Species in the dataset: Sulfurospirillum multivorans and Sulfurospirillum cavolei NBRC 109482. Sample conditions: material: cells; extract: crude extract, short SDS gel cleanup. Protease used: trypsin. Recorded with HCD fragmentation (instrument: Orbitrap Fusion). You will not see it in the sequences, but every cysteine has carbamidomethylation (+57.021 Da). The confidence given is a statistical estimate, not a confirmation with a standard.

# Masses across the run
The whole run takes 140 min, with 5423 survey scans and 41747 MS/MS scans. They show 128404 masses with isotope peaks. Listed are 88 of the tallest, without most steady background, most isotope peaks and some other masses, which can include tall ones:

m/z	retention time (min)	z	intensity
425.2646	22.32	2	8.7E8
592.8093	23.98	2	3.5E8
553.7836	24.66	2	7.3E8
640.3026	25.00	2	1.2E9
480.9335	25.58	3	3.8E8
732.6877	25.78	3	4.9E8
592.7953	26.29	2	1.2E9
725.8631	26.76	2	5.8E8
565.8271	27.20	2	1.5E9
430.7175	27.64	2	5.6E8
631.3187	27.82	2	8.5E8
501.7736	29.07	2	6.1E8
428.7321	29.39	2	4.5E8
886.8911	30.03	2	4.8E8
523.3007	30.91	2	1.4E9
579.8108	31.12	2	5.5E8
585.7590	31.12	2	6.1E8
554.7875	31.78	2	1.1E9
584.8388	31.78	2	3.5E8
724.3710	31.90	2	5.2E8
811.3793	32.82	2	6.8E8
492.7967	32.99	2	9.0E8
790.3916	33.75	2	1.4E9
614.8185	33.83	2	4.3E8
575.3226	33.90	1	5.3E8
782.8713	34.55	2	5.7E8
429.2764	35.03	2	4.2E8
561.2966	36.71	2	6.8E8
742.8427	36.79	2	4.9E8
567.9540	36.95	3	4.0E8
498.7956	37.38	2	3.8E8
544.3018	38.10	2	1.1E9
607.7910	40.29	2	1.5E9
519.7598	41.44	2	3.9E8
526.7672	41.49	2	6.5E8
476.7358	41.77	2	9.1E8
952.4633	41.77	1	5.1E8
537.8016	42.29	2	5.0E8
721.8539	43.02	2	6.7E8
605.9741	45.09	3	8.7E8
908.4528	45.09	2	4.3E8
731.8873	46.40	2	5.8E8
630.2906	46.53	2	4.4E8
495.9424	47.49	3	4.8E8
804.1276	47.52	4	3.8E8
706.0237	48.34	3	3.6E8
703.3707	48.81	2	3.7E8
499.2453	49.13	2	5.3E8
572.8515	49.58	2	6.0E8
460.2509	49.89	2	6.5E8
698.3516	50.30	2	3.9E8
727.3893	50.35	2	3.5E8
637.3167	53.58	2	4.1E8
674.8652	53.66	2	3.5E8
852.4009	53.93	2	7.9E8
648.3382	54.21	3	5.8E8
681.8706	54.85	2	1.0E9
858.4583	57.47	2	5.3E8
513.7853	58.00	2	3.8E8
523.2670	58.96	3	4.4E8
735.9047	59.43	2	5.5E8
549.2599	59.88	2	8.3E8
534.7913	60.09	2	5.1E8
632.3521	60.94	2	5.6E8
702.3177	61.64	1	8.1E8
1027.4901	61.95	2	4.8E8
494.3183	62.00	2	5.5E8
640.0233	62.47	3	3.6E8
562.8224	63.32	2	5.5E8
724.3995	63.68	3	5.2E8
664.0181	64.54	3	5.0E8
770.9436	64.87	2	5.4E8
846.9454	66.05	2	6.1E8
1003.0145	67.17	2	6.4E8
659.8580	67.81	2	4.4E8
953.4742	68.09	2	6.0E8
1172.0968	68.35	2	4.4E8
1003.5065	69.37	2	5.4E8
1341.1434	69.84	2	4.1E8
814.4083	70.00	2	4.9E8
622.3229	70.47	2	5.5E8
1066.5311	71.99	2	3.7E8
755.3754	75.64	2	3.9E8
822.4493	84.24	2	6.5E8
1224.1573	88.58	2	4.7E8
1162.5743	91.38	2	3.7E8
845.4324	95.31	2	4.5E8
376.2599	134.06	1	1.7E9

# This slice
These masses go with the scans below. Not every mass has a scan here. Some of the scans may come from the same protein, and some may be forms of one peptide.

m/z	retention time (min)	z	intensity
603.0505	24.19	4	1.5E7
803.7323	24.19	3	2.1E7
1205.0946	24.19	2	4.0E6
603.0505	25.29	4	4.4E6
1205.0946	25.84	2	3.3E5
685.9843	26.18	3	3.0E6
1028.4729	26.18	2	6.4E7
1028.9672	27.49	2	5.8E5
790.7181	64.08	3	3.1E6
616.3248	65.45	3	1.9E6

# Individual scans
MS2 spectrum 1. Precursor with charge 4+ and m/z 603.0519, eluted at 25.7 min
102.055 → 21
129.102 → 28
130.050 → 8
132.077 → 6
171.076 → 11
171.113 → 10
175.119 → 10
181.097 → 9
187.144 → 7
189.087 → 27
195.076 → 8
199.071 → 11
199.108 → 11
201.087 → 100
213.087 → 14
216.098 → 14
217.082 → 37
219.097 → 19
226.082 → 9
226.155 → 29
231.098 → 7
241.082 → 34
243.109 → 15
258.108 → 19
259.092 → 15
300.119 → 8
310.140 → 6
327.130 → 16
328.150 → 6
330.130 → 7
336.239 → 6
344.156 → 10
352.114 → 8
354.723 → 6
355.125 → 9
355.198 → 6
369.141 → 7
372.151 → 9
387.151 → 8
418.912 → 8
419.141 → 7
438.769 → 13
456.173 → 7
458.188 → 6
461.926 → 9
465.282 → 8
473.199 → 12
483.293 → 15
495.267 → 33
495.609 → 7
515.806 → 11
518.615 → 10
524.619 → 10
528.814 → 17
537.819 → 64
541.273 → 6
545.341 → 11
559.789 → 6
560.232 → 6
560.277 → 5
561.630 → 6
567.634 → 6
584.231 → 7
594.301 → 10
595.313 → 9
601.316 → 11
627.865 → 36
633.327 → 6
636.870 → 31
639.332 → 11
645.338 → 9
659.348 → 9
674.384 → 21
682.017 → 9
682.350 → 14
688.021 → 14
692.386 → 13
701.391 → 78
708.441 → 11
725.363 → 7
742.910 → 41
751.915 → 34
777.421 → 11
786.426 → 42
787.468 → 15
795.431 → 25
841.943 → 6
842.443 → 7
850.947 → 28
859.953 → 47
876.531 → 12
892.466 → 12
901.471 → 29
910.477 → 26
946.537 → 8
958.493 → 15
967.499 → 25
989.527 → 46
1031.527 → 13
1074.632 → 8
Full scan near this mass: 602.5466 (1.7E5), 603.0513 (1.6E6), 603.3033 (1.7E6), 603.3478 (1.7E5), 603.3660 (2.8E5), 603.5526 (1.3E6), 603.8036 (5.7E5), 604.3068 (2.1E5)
Fragment matches:
  102.06 Imm-E
  171.08 internal TS-H2O
  171.11 internal PT-CO
  181.10 internal PT-H2O
  189.09 internal TS
  199.07 internal SE-H2O
  199.11 internal PT
  201.09 y2-H2O
  213.09 internal TE-H2O
  216.10 internal TN
  217.08 internal SE
  219.10 y2
  226.16 b2
  231.10 internal TE
  241.08 internal EE-H2O
  243.11 internal NQ
  258.11 internal QE
  259.09 internal EE
  310.14 internal PTE-H2O
  328.15 internal PTE
  330.13 y3-H2O
  336.24 b3-H2O
  344.16 internal TNQ
  354.72 b6^2+
  355.20 internal PKE
  369.14 internal QEE-H2O
  372.15 internal NQE
  387.15 internal QEE
  438.77 b8^2+
  458.19 y4-H2O
  465.28 b4-H2O
  473.20 internal ETNQ
  483.29 b4
  528.81 b10-H2O^2+
  537.82 b10^2+
  627.87 b12-H2O^2+
  636.87 b12^2+
  645.34 b18^3+
  688.02 b19^3+
  692.39 b13-H2O^2+
  701.39 b13^2+
  708.44 b6
  742.91 b14-H2O^2+
  751.92 b14^2+
  786.43 b15-H2O^2+
  795.43 b15^2+
  850.95 b16-H2O^2+
  859.95 b16^2+
  876.53 b8
  901.47 b17-H2O^2+
  910.48 b17^2+
  958.49 b18-H2O^2+
  967.50 b18^2+
  1031.53 b19^2+
  1074.63 b10
Proposed peptide: KPKEPKPAPTPTETSETNQEEA
Chance of being right: 0.99
From: Hydrogenase-4 component A, iron-sulfur cluster containing subunit (hyfA, A0AA86ANB0)

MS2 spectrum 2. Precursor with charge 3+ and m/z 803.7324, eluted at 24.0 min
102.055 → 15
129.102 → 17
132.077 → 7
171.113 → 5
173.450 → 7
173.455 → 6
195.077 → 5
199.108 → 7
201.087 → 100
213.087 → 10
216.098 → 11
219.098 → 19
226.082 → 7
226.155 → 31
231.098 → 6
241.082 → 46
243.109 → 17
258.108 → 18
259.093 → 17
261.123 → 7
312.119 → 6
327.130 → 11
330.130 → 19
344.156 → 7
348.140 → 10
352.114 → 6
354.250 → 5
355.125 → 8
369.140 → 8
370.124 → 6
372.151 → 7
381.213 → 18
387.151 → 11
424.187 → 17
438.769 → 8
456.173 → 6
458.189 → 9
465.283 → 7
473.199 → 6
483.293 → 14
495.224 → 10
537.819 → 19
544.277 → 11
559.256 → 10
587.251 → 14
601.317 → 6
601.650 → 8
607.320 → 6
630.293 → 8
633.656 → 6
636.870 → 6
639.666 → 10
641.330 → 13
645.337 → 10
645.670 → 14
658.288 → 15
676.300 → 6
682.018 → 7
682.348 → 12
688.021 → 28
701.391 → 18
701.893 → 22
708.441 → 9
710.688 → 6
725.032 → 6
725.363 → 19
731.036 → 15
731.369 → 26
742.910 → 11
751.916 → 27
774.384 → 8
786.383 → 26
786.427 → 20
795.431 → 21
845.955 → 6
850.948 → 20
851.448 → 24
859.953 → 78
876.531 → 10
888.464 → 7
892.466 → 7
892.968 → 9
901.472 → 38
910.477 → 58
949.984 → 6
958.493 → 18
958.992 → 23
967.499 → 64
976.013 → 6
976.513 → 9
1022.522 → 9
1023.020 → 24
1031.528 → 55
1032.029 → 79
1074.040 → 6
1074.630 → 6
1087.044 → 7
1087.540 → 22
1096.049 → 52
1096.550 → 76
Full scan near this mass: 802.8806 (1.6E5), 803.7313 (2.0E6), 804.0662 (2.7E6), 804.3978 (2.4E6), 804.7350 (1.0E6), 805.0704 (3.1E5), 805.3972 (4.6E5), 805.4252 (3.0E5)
Same neutral mass as scan 1, in a different charge state, but 2 min earlier. Recurring here: scan 1's b13^2+, b14^2+, b15^2+, b16^2+, b17^2+, b18^2+, b19^2+ and y2.
Fragment matches:
  102.06 Imm-E
  171.11 internal PT-CO
  199.11 internal PT
  201.09 y2-H2O
  213.09 internal TE-H2O
  216.10 internal TN
  219.10 y2
  226.16 b2
  231.10 internal TE
  241.08 internal EE-H2O
  243.11 internal NQ
  258.11 internal QE
  259.09 internal EE
  330.13 y3-H2O
  344.16 internal TNQ
  348.14 y3
  354.25 b3
  369.14 internal QEE-H2O
  372.15 internal NQE
  387.15 internal QEE
  438.77 b8^2+
  458.19 y4-H2O
  465.28 b4-H2O
  473.20 internal ETNQ
  483.29 b4
  537.82 b10^2+
  636.87 b12^2+
  701.39 b13^2+
  701.89 b13^2+ isotope
  708.44 b6
  742.91 b14-H2O^2+
  751.92 b14^2+
  786.43 b15-H2O^2+
  795.43 b15^2+
  850.95 b16-H2O^2+
  851.45 b16-H2O^2+ isotope
  859.95 b16^2+
  876.53 b8
  901.47 b17-H2O^2+
  910.48 b17^2+
  958.49 b18-H2O^2+
  958.99 b18-NH3^2+
  967.50 b18^2+
  1022.52 b19-H2O^2+
  1023.02 b19-NH3^2+
  1031.53 b19^2+
  1032.03 b19^2+ isotope
  1074.63 b10
  1087.04 b20-H2O^2+
  1087.54 b20-NH3^2+
  1096.05 b20^2+
  1096.55 b20^2+ isotope
Proposed peptide: KPKEPKPAPTPTETSETNQEEA
Chance of being right: 0.99
From: Hydrogenase-4 component A, iron-sulfur cluster containing subunit (hyfA, A0AA86ANB0)

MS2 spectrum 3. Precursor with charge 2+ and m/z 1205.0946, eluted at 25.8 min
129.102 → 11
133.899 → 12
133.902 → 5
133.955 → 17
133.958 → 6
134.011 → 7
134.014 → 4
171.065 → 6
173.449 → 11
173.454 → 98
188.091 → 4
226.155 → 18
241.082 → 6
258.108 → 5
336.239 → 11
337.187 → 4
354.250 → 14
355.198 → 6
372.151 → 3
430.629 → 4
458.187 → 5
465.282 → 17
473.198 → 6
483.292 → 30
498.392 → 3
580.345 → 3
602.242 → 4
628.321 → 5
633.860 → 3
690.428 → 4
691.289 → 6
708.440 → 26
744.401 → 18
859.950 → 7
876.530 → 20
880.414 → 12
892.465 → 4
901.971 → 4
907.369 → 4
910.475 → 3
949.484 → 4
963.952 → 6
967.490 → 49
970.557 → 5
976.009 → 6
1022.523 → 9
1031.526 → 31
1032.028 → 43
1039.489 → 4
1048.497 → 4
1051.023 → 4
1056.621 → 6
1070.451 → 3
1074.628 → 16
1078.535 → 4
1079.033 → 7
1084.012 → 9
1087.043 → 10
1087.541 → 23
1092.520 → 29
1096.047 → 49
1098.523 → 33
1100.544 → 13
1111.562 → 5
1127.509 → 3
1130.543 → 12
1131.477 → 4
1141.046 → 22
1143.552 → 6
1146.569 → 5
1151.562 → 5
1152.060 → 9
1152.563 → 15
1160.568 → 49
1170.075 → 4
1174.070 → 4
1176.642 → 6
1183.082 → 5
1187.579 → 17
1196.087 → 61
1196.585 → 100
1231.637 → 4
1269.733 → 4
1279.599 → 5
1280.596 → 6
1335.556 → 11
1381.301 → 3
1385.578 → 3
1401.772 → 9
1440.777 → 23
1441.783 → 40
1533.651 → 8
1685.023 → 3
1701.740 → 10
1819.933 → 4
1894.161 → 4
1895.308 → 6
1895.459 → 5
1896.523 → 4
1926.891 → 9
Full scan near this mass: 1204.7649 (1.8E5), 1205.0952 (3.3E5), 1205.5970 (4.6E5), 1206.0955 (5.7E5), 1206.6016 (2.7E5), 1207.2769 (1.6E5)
The same neutral mass as scan 2, in a different charge state, but 2 min later. The peaks in common include scan 2's b6, b8, b10, b16^2+, b17^2+, b18^2+, b19^2+ and b20^2+.
Fragment matches:
  226.16 b2
  258.11 internal QE
  336.24 b3-H2O
  337.19 internal PKE-H2O
  354.25 b3
  355.20 internal PKE
  372.15 internal NQE
  458.19 y4-H2O
  465.28 b4-H2O
  473.20 internal ETNQ
  483.29 b4
  580.35 b5
  690.43 b6-H2O
  691.29 y6
  708.44 b6
  859.95 b16^2+
  876.53 b8
  907.37 y8
  910.48 b17^2+
  963.95 y18^2+
  967.49 b18^2+
  1022.52 b19-H2O^2+
  1031.53 b19^2+
  1032.03 b19^2+ isotope
  1056.62 b10-H2O
  1074.63 b10
  1084.01 y20-NH3^2+
  1087.04 b20-H2O^2+
  1087.54 b20-NH3^2+
  1092.52 y20^2+
  1096.05 b20^2+
  1141.05 y21^2+
  1151.56 b21-H2O^2+
  1152.06 b21-NH3^2+
  1152.56 b21-NH3^2+ isotope
  1160.57 b21^2+
  1196.09 precursor-H2O^2+
  1196.59 precursor-NH3^2+
  1335.56 y12
  1401.77 b13
  1533.65 y14
  1701.74 y16
  1819.93 b17
  1926.89 y18
Proposed peptide: KPKEPKPAPTPTETSETNQEEA
Chance of being right: 0.99
From: Hydrogenase-4 component A, iron-sulfur cluster containing subunit (hyfA, A0AA86ANB0)

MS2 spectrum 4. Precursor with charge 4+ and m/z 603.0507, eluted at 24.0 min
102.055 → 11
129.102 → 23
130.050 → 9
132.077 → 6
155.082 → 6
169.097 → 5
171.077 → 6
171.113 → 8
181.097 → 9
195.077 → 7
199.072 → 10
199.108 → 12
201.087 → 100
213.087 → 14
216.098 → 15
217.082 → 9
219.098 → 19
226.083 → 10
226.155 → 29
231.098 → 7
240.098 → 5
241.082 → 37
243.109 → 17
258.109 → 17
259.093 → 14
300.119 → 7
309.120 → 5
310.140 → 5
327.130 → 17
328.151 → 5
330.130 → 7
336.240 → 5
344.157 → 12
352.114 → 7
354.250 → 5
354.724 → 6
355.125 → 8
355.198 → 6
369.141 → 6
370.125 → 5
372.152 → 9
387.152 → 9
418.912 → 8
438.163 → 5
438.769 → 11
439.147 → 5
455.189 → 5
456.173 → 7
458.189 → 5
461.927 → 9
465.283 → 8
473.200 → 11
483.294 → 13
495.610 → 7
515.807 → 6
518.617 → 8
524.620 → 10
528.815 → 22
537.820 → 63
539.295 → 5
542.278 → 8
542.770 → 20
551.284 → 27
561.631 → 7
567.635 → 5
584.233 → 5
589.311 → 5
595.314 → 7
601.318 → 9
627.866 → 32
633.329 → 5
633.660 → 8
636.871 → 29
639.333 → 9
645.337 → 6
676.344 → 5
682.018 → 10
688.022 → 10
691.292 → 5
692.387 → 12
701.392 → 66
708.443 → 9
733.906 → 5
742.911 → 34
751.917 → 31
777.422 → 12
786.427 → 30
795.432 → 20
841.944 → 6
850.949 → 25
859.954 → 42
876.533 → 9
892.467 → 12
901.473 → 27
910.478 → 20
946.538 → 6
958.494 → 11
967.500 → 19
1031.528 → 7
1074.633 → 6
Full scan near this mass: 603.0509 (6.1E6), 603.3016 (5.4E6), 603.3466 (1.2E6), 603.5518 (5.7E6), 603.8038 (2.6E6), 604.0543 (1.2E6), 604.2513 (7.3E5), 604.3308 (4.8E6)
The same neutral mass as scan 3, at another charge, but 2 min earlier. Recurring here: that scan's b6, b8, b10, b16^2+, b17^2+, b18^2+, b19^2+ and y6.
Fragment matches:
  102.06 Imm-E
  169.10 internal PA
  171.11 internal PT-CO
  181.10 internal PT-H2O
  199.07 internal SE-H2O
  199.11 internal PT
  201.09 y2-H2O
  213.09 internal TE-H2O
  216.10 internal TN
  217.08 internal SE
  219.10 y2
  226.16 b2
  231.10 internal TE
  240.10 internal QE-H2O
  241.08 internal EE-H2O
  243.11 internal NQ
  258.11 internal QE
  259.09 internal EE
  310.14 internal PTE-H2O
  328.15 internal PTE
  330.13 y3-H2O
  336.24 b3-H2O
  344.16 internal TNQ
  354.25 b3
  354.72 b6^2+
  355.20 internal PKE
  369.14 internal QEE-H2O
  372.15 internal NQE
  387.15 internal QEE
  438.77 b8^2+
  458.19 y4-H2O
  465.28 b4-H2O
  473.20 internal ETNQ
  483.29 b4
  528.82 b10-H2O^2+
  537.82 b10^2+
  627.87 b12-H2O^2+
  636.87 b12^2+
  645.34 b18^3+
  688.02 b19^3+
  691.29 y6
  692.39 b13-H2O^2+
  701.39 b13^2+
  708.44 b6
  742.91 b14-H2O^2+
  751.92 b14^2+
  786.43 b15-H2O^2+
  795.43 b15^2+
  850.95 b16-H2O^2+
  859.95 b16^2+
  876.53 b8
  901.47 b17-H2O^2+
  910.48 b17^2+
  958.49 b18-H2O^2+
  967.50 b18^2+
  1031.53 b19^2+
  1074.63 b10
Proposed peptide: KPKEPKPAPTPTETSETNQEEA
Chance of being right: 0.99
From: Hydrogenase-4 component A, iron-sulfur cluster containing subunit (hyfA, A0AA86ANB0)

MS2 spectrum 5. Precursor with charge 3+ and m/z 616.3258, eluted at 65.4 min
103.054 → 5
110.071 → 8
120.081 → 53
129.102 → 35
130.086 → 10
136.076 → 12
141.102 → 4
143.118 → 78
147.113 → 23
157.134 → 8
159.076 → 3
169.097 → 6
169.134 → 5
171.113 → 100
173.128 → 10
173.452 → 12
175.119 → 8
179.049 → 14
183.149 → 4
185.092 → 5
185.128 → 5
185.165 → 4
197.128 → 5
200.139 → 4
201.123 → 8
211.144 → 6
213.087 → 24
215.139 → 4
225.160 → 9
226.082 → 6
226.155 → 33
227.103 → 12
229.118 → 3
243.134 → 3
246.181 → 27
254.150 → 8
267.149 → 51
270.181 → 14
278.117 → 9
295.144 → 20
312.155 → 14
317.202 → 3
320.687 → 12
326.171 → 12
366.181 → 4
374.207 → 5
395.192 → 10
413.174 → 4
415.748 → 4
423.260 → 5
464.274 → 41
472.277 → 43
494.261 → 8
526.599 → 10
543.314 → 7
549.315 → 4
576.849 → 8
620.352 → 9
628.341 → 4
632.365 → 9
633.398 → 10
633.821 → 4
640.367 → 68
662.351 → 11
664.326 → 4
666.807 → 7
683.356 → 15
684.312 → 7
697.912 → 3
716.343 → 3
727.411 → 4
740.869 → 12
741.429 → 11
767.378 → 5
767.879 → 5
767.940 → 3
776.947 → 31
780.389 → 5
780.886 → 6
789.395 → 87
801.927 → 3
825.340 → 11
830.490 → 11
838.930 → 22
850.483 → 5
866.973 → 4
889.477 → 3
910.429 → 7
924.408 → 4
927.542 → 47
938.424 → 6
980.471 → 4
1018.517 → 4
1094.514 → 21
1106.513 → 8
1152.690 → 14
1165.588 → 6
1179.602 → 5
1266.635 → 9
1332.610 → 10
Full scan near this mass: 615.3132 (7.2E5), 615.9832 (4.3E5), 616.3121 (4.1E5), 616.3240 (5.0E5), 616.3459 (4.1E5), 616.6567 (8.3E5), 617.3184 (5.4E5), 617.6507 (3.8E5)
Fragment matches:
  120.08 Imm-F
  129.10 y1-H2O
  130.09 y1-NH3
  141.10 internal PA-CO
  143.12 a2
  147.11 y1
  169.10 internal PA
  169.13 internal VP-CO
  171.11 b2
  173.13 internal VT-CO
  183.15 internal IP-CO
  185.09 internal PD-CO
  197.13 internal VP
  201.12 internal VT
  211.14 internal IP
  213.09 internal PD
  227.10 internal PE
  229.12 internal EV
  246.18 y2
  270.18 b3
  312.16 internal VPD
  320.69 y6^2+
  326.17 internal PEV
  395.19 internal PAPE
  472.28 y4
  494.26 internal PAPEV
  526.60 y14^3+
  543.31 y5
  633.82 y11^2+
  640.37 y6
  683.36 y12^2+
  740.87 y13^2+
  780.39 y14-H2O^2+
  780.89 y14-NH3^2+
  789.40 y14^2+
  838.93 y15^2+
  980.47 b9
  1018.52 y9
  1094.51 b10
  1165.59 y10
  1266.64 y11
Proposed peptide: AVVPDVTFENIPAPEVK, carrying a sodium ion in place of a proton (+21.982 Da) at an undetermined site
Chance of being right: 0.90
From: Hydrogenase-4 component A, iron-sulfur cluster containing subunit (hyfA, A0AA86ANB0)

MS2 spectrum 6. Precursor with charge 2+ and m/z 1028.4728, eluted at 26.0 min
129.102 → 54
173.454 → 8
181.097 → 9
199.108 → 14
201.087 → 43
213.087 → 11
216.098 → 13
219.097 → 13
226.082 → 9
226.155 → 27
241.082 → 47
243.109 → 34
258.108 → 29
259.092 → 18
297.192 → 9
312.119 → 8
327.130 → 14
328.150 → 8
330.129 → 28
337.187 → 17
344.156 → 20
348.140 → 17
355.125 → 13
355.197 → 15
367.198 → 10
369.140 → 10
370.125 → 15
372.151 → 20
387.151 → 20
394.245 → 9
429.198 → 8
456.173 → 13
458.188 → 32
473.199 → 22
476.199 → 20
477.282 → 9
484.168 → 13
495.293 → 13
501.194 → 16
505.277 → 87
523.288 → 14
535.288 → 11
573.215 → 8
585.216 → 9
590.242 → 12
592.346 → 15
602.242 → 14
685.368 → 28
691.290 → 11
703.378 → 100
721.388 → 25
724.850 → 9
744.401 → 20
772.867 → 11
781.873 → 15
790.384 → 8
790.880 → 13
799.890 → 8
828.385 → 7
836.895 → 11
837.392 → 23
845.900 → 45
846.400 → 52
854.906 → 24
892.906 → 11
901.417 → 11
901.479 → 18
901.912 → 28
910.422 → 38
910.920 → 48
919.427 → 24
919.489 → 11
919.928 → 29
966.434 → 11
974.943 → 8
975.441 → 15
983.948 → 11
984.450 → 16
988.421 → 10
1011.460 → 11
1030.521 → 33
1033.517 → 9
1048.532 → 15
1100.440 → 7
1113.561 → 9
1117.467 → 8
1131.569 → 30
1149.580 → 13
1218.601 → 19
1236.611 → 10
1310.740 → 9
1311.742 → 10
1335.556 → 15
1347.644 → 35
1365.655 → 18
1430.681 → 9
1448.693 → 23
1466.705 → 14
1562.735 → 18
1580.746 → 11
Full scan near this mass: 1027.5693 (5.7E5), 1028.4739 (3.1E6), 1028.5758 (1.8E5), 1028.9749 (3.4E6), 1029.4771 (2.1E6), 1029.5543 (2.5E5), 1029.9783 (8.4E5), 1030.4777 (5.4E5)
Compared with scan 4, this peptide measures about 353.24 Da lighter. The peaks in common include scan 4's y2 and y6. Shifted by that mass, divided by the ion's charge: that scan's b6 to 355.20 (b3 here), b8 to 523.29 (b5 here), b10 to 721.39 (b7 here), b18^2+ to 790.88 (b15^2+ here), b19^2+ to 854.91 (b16^2+ here).
Fragment matches:
  199.11 a2
  201.09 y2-H2O
  216.10 internal TN
  219.10 y2
  226.16 internal PK
  241.08 internal EE-H2O
  243.11 internal NQ
  258.11 internal QE
  259.09 internal EE
  297.19 internal KPA
  328.15 internal PTE
  330.13 y3-H2O
  337.19 b3-H2O
  344.16 internal TNQ
  348.14 y3
  355.20 b3
  367.20 internal PAPT
  369.14 internal QEE-H2O
  372.15 internal NQE
  387.15 internal QEE
  394.25 internal PKPA
  429.20 internal TPTE
  458.19 y4-H2O
  473.20 internal ETNQ
  476.20 y4
  495.29 a5
  501.19 internal NQEE
  505.28 b5-H2O
  523.29 b5
  573.22 y5-NH3
  590.24 y5
  592.35 internal PKPAPT
  691.29 y6
  703.38 b7-H2O
  721.39 b7
  724.85 b14-H2O^2+
  781.87 b15-H2O^2+
  790.88 b15^2+
  845.90 b16-H2O^2+
  846.40 b16-NH3^2+
  854.91 b16^2+
  901.48 b9-H2O
  910.42 b17-H2O^2+
  910.92 b17-NH3^2+
  919.43 b17^2+
  919.49 b9
  919.93 b17^2+ isotope
  974.94 b18-H2O^2+
  975.44 b18-NH3^2+
  983.95 b18^2+
  984.45 b18^2+ isotope
  1030.52 b10-H2O
  1048.53 b10
  1131.57 b11-H2O
  1149.58 b11
  1218.60 b12-H2O
  1236.61 b12
  1335.56 y12
  1347.64 b13-H2O
  1365.66 b13
  1448.69 b14-H2O
  1466.71 b14
  1562.74 b15-H2O
  1580.75 b15
Proposed peptide: EPKPAPTPTETSETNQEEA
Chance of being right: 0.99
From: Hydrogenase-4 component A, iron-sulfur cluster containing subunit (hyfA, A0AA86ANB0)

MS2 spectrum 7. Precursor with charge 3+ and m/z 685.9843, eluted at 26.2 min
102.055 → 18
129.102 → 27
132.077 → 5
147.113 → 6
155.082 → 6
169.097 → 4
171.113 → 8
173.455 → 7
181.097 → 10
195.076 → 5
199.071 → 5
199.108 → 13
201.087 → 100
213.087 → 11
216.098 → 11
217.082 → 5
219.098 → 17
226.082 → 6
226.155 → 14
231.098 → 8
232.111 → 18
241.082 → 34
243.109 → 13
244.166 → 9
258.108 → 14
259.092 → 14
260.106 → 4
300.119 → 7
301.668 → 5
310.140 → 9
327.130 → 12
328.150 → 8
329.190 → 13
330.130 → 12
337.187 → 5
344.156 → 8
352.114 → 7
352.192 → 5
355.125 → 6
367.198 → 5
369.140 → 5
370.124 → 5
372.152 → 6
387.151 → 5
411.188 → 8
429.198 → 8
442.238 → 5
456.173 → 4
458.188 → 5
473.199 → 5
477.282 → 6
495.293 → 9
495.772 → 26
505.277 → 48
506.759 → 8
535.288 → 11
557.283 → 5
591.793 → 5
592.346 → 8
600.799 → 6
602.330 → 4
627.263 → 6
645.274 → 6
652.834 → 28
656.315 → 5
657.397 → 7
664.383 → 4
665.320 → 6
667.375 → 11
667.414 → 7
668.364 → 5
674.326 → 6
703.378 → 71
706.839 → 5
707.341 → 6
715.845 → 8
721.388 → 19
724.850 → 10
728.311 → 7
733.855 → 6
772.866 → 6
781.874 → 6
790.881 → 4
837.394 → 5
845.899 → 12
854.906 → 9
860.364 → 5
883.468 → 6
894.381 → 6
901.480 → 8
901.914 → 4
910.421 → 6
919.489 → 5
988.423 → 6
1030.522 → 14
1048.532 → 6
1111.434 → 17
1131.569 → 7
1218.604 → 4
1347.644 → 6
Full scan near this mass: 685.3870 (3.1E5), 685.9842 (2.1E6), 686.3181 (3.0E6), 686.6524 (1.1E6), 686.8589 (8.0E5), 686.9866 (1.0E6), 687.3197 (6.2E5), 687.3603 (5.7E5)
Same neutral mass as scan 6, in a different charge state and at about the same time. The peaks in common include that scan's b7, b9, b10, b15^2+, b16^2+ and y2.
Fragment matches:
  102.06 a1
  169.10 b3-H2O^2+
  199.07 internal SE-H2O
  199.11 a2
  201.09 y2-H2O
  213.09 internal TE-H2O
  216.10 internal TN
  217.08 internal SE
  219.10 y2
  226.16 internal PK
  231.10 internal TE
  241.08 internal EE-H2O
  243.11 internal NQ
  258.11 internal QE
  259.09 internal EE
  301.67 b6-H2O^2+
  310.14 internal PTE-H2O
  328.15 internal PTE
  330.13 y3-H2O
  337.19 b3-H2O
  344.16 internal TNQ
  352.19 b7-H2O^2+
  367.20 internal PAPT
  369.14 internal QEE-H2O
  372.15 internal NQE
  387.15 internal QEE
  429.20 internal TPTE
  458.19 y4-H2O
  473.20 internal ETNQ
  505.28 b5-H2O
  592.35 internal PKPAPT
  602.33 b6-H2O
  645.27 internal PTETSE
  674.33 b13-H2O^2+
  703.38 b7-H2O
  721.39 b7
  724.85 b14-H2O^2+
  733.86 b14^2+
  781.87 b15-H2O^2+
  790.88 b15^2+
  845.90 b16-H2O^2+
  854.91 b16^2+
  901.48 b9-H2O
  910.42 b17-H2O^2+
  919.49 b9
  1030.52 b10-H2O
  1048.53 b10
  1131.57 b11-H2O
  1218.60 b12-H2O
  1347.64 b13-H2O
Proposed peptide: EPKPAPTPTETSETNQEEA
Chance of being right: 0.90
From: Hydrogenase-4 component A, iron-sulfur cluster containing subunit (hyfA, A0AA86ANB0)

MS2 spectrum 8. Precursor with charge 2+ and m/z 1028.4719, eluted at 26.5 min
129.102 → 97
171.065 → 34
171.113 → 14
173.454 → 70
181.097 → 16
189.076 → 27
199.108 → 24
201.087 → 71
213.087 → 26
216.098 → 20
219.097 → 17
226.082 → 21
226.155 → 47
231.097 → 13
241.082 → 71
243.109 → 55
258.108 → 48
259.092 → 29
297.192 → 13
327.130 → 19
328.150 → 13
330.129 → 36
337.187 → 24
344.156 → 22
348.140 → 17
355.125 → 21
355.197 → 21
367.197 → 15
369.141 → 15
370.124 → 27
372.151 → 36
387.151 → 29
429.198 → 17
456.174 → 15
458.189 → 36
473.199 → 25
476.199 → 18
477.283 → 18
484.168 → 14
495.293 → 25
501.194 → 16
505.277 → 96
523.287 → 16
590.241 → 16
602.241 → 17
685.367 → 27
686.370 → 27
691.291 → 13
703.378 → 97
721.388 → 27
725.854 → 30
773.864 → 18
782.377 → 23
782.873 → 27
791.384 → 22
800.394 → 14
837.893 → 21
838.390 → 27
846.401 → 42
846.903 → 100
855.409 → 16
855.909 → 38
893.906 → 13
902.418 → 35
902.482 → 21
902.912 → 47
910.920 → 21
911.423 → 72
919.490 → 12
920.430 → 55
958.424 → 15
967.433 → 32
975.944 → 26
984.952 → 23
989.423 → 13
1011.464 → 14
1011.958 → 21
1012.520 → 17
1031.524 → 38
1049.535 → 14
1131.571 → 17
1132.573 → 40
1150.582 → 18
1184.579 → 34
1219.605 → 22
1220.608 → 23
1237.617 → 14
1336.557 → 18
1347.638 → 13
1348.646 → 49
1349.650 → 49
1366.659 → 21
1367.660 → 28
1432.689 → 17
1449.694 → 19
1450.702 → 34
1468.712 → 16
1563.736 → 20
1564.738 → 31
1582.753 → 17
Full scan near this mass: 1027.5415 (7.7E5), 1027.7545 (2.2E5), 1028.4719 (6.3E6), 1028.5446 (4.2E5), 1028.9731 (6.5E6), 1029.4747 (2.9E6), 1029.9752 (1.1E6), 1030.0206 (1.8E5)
Same precursor as scan 6 and at about the same time. The peaks in common include that scan's b5, b7, b9, y2, y3, y4, y5 and y6.
Fragment matches:
  199.11 a2
  201.09 y2-H2O
  219.10 y2
  297.19 internal KPA
  328.15 internal PTE
  330.13 y3-H2O
  337.19 b3-H2O
  344.16 internal TNQ
  348.14 y3
  355.20 b3
  367.20 internal PAPT
  369.14 internal QEE-H2O
  372.15 internal NQE
  387.15 internal QEE
  429.20 internal TPTE
  458.19 y4-H2O
  473.20 internal ETNQ
  476.20 y4
  495.29 a5
  501.19 internal NQEE
  505.28 b5-H2O
  523.29 b5
  590.24 y5
  691.29 y6
  703.38 b7-H2O
  721.39 b7
  910.92 b17-NH3^2+
  919.49 b9
  1131.57 b11-H2O
  1347.64 b13-H2O
Proposed peptide: EPKPAPTPTETSETNQEEA
Chance of being right: 0.99
From: Hydrogenase-4 component A, iron-sulfur cluster containing subunit (hyfA, A0AA86ANB0)

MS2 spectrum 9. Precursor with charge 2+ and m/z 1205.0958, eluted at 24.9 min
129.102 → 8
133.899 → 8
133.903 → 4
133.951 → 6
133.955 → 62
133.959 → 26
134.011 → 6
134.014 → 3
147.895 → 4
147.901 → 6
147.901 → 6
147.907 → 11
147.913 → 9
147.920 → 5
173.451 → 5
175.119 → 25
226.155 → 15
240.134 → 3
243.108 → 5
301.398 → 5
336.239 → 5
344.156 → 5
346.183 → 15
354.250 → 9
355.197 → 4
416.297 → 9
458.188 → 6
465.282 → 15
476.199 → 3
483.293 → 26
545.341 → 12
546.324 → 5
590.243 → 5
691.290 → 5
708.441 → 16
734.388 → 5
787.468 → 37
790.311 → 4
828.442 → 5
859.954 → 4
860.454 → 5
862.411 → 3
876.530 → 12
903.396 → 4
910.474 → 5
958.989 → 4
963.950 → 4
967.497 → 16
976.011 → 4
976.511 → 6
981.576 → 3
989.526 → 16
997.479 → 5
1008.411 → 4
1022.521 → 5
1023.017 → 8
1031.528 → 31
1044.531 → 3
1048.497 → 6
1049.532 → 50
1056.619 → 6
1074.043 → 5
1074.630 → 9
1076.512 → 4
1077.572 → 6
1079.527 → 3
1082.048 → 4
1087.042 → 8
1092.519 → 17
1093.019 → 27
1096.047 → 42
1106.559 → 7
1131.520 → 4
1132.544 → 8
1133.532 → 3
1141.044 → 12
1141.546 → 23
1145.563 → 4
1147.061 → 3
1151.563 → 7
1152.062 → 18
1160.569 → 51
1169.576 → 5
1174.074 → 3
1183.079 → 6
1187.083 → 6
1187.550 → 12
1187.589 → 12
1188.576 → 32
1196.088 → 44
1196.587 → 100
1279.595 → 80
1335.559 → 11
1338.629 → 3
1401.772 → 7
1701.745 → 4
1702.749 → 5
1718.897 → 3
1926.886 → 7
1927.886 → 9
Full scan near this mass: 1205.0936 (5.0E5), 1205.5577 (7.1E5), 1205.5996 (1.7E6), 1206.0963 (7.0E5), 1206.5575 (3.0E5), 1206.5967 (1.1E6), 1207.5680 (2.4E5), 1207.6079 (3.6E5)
Same neutral mass as scan 1, at another charge. The peaks in common include that scan's b4, b6, b8, b10, b16^2+, b17^2+, b18^2+ and b19^2+.
Fragment matches:
  226.16 b2
  243.11 internal NQ
  336.24 b3-H2O
  344.16 internal TNQ
  354.25 b3
  355.20 internal PKE
  458.19 y4-H2O
  465.28 b4-H2O
  476.20 y4
  483.29 b4
  590.24 y5
  691.29 y6
  708.44 b6
  859.95 b16^2+
  860.45 b16^2+ isotope
  876.53 b8
  910.47 b17^2+
  958.99 b18-NH3^2+
  963.95 y18^2+
  967.50 b18^2+
  1008.41 y9
  1022.52 b19-H2O^2+
  1023.02 b19-NH3^2+
  1031.53 b19^2+
  1056.62 b10-H2O
  1074.63 b10
  1087.04 b20-H2O^2+
  1092.52 y20^2+
  1093.02 y20^2+ isotope
  1096.05 b20^2+
  1141.04 y21^2+
  1141.55 y21^2+ isotope
  1151.56 b21-H2O^2+
  1152.06 b21-NH3^2+
  1160.57 b21^2+
  1196.09 precursor-H2O^2+
  1196.59 precursor-NH3^2+
  1335.56 y12
  1401.77 b13
  1701.75 y16
  1702.75 y16 isotope
  1718.90 b16
  1926.89 y18
  1927.89 y18 isotope
Proposed peptide: KPKEPKPAPTPTETSETNQEEA
Chance of being right: 0.99
From: Hydrogenase-4 component A, iron-sulfur cluster containing subunit (hyfA, A0AA86ANB0)

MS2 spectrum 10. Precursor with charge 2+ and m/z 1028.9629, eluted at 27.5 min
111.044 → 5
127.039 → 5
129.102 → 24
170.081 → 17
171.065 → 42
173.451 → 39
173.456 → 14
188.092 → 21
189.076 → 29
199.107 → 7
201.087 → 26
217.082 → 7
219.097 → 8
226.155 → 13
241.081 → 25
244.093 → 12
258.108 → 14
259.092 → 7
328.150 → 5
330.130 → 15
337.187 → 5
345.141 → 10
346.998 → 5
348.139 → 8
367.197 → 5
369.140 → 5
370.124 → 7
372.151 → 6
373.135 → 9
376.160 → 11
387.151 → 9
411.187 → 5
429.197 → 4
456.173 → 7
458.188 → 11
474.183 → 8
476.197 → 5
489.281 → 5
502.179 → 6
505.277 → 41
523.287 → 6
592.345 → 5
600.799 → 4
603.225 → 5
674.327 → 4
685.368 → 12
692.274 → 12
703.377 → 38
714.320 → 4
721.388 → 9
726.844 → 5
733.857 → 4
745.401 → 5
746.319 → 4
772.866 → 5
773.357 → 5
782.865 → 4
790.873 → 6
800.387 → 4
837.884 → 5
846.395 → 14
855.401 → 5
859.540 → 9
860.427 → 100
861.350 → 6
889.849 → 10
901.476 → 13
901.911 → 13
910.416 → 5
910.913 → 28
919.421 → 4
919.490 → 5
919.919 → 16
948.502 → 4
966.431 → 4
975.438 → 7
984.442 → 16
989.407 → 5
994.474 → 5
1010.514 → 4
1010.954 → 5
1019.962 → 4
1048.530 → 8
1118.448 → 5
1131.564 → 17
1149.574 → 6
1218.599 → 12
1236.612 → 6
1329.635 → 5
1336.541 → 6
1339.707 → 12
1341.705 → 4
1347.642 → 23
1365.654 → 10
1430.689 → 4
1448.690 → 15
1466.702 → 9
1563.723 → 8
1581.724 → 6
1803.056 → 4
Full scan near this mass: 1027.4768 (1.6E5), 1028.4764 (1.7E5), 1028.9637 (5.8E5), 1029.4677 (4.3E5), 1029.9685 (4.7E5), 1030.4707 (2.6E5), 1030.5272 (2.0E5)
Against scan 7, the neutral mass is about 0.98 Da heavier. Shared peaks include that scan's b7, b9, b10, b14^2+ and y2. Moved by the same mass, divided by the ion's charge: that scan's b16^2+ to 855.40.
Fragment matches:
  199.11 a2
  201.09 y2-H2O
  217.08 internal SE
  219.10 y2
  226.16 internal PK
  241.08 internal EE-H2O
  244.09 internal N(+0.98)Q
  258.11 internal QE
  259.09 internal EE
  328.15 internal PTE
  330.13 y3-H2O
  337.19 b3-H2O
  345.14 internal TN(+0.98)Q
  348.14 y3
  367.20 internal PAPT
  369.14 internal QEE-H2O
  373.14 internal N(+0.98)QE
  387.15 internal QEE
  429.20 internal TPTE
  458.19 y4-H2O
  474.18 internal ETN(+0.98)Q
  476.20 y4
  502.18 internal N(+0.98)QEE
  505.28 b5-H2O
  523.29 b5
  592.35 internal PKPAPT
  674.33 b13-H2O^2+
  692.27 y6
  703.38 b7-H2O
  721.39 b7
  733.86 b14^2+
  846.40 b16-H2O^2+
  855.40 b16^2+
  901.48 b9-H2O
  910.91 b17-H2O^2+
  919.49 b9
  919.92 b17^2+
  975.44 b18-H2O^2+
  984.44 b18^2+
  1019.96 precursor-H2O^2+
  1048.53 b10
  1131.56 b11-H2O
  1149.57 b11
  1218.60 b12-H2O
  1236.61 b12
  1336.54 y12
  1347.64 b13-H2O
  1365.65 b13
  1448.69 b14-H2O
  1466.70 b14
  1563.72 b15-H2O
  1581.72 b15
Proposed peptide: EPKPAPTPTETSETN(+0.98)QEEA
Chance of being right: 0.99
From: Hydrogenase-4 component A, iron-sulfur cluster containing subunit (hyfA, A0AA86ANB0)

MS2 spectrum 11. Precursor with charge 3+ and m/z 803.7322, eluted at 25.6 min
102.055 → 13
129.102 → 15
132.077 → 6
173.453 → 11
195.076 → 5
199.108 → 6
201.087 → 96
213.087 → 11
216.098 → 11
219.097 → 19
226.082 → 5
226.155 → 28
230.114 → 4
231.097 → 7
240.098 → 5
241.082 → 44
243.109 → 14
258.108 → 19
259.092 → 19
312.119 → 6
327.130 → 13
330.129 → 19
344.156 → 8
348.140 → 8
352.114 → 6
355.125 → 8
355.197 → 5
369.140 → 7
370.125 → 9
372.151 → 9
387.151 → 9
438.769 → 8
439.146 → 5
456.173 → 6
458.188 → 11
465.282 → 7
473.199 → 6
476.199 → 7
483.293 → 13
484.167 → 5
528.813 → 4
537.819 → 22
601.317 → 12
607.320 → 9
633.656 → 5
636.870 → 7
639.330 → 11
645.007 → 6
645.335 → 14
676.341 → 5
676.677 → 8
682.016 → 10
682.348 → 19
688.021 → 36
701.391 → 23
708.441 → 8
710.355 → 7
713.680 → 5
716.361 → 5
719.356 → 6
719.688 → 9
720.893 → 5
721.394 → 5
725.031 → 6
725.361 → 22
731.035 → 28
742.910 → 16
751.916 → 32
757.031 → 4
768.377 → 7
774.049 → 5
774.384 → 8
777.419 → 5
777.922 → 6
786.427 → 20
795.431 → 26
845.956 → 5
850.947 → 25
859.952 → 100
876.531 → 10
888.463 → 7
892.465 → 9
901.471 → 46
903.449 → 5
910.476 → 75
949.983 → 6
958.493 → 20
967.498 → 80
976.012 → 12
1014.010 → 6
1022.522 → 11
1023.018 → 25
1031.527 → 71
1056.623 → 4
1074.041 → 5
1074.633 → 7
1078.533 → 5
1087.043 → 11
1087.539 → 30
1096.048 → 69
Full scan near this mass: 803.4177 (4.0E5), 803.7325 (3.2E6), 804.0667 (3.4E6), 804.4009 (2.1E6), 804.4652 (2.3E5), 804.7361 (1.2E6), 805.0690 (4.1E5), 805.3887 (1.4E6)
Same neutral mass as scan 3, at another charge and at about the same time. The peaks in common include scan 3's b6, b8, b10, b16^2+, b17^2+, b18^2+, b19^2+ and b20^2+.
Fragment matches:
  102.06 Imm-E
  199.11 internal PT
  201.09 y2-H2O
  213.09 internal TE-H2O
  216.10 internal TN
  219.10 y2
  226.16 b2
  230.11 internal QE-CO
  231.10 internal TE
  240.10 internal QE-H2O
  241.08 internal EE-H2O
  243.11 internal NQ
  258.11 internal QE
  259.09 internal EE
  330.13 y3-H2O
  344.16 internal TNQ
  348.14 y3
  355.20 internal PKE
  369.14 internal QEE-H2O
  372.15 internal NQE
  387.15 internal QEE
  438.77 b8^2+
  458.19 y4-H2O
  465.28 b4-H2O
  473.20 internal ETNQ
  476.20 y4
  483.29 b4
  528.81 b10-H2O^2+
  537.82 b10^2+
  636.87 b12^2+
  701.39 b13^2+
  708.44 b6
  742.91 b14-H2O^2+
  751.92 b14^2+
  786.43 b15-H2O^2+
  795.43 b15^2+
  850.95 b16-H2O^2+
  859.95 b16^2+
  876.53 b8
  901.47 b17-H2O^2+
  910.48 b17^2+
  958.49 b18-H2O^2+
  967.50 b18^2+
  1022.52 b19-H2O^2+
  1023.02 b19-NH3^2+
  1031.53 b19^2+
  1056.62 b10-H2O
  1074.63 b10
  1087.04 b20-H2O^2+
  1087.54 b20-NH3^2+
  1096.05 b20^2+
Proposed peptide: KPKEPKPAPTPTETSETNQEEA
Chance of being right: 0.99
From: Hydrogenase-4 component A, iron-sulfur cluster containing subunit (hyfA, A0AA86ANB0)

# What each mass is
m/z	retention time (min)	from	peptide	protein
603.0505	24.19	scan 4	KPKEPKPAPTPTETSETNQEEA	hyfA
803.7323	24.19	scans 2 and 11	KPKEPKPAPTPTETSETNQEEA	hyfA
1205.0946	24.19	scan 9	KPKEPKPAPTPTETSETNQEEA	hyfA
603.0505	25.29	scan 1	KPKEPKPAPTPTETSETNQEEA	hyfA
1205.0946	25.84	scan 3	KPKEPKPAPTPTETSETNQEEA	hyfA
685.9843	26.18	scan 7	EPKPAPTPTETSETNQEEA	hyfA
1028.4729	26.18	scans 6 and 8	EPKPAPTPTETSETNQEEA	hyfA
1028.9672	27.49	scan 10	EPKPAPTPTETSETN(+0.98)QEEA	hyfA
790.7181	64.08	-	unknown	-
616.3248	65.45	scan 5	AVVPDVTFENIPAPEVK with a sodium ion in place of a proton (+21.982 Da) (unlocalised)	hyfA

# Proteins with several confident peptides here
- Scans 1, 2, 3, 4, 5, 6, 7, 8, 9, 10 and 11: 3 peptides of Hydrogenase-4 component A, iron-sulfur cluster containing subunit (hyfA, A0AA86ANB0). These scans cover residues 180-218 of its 218 residues.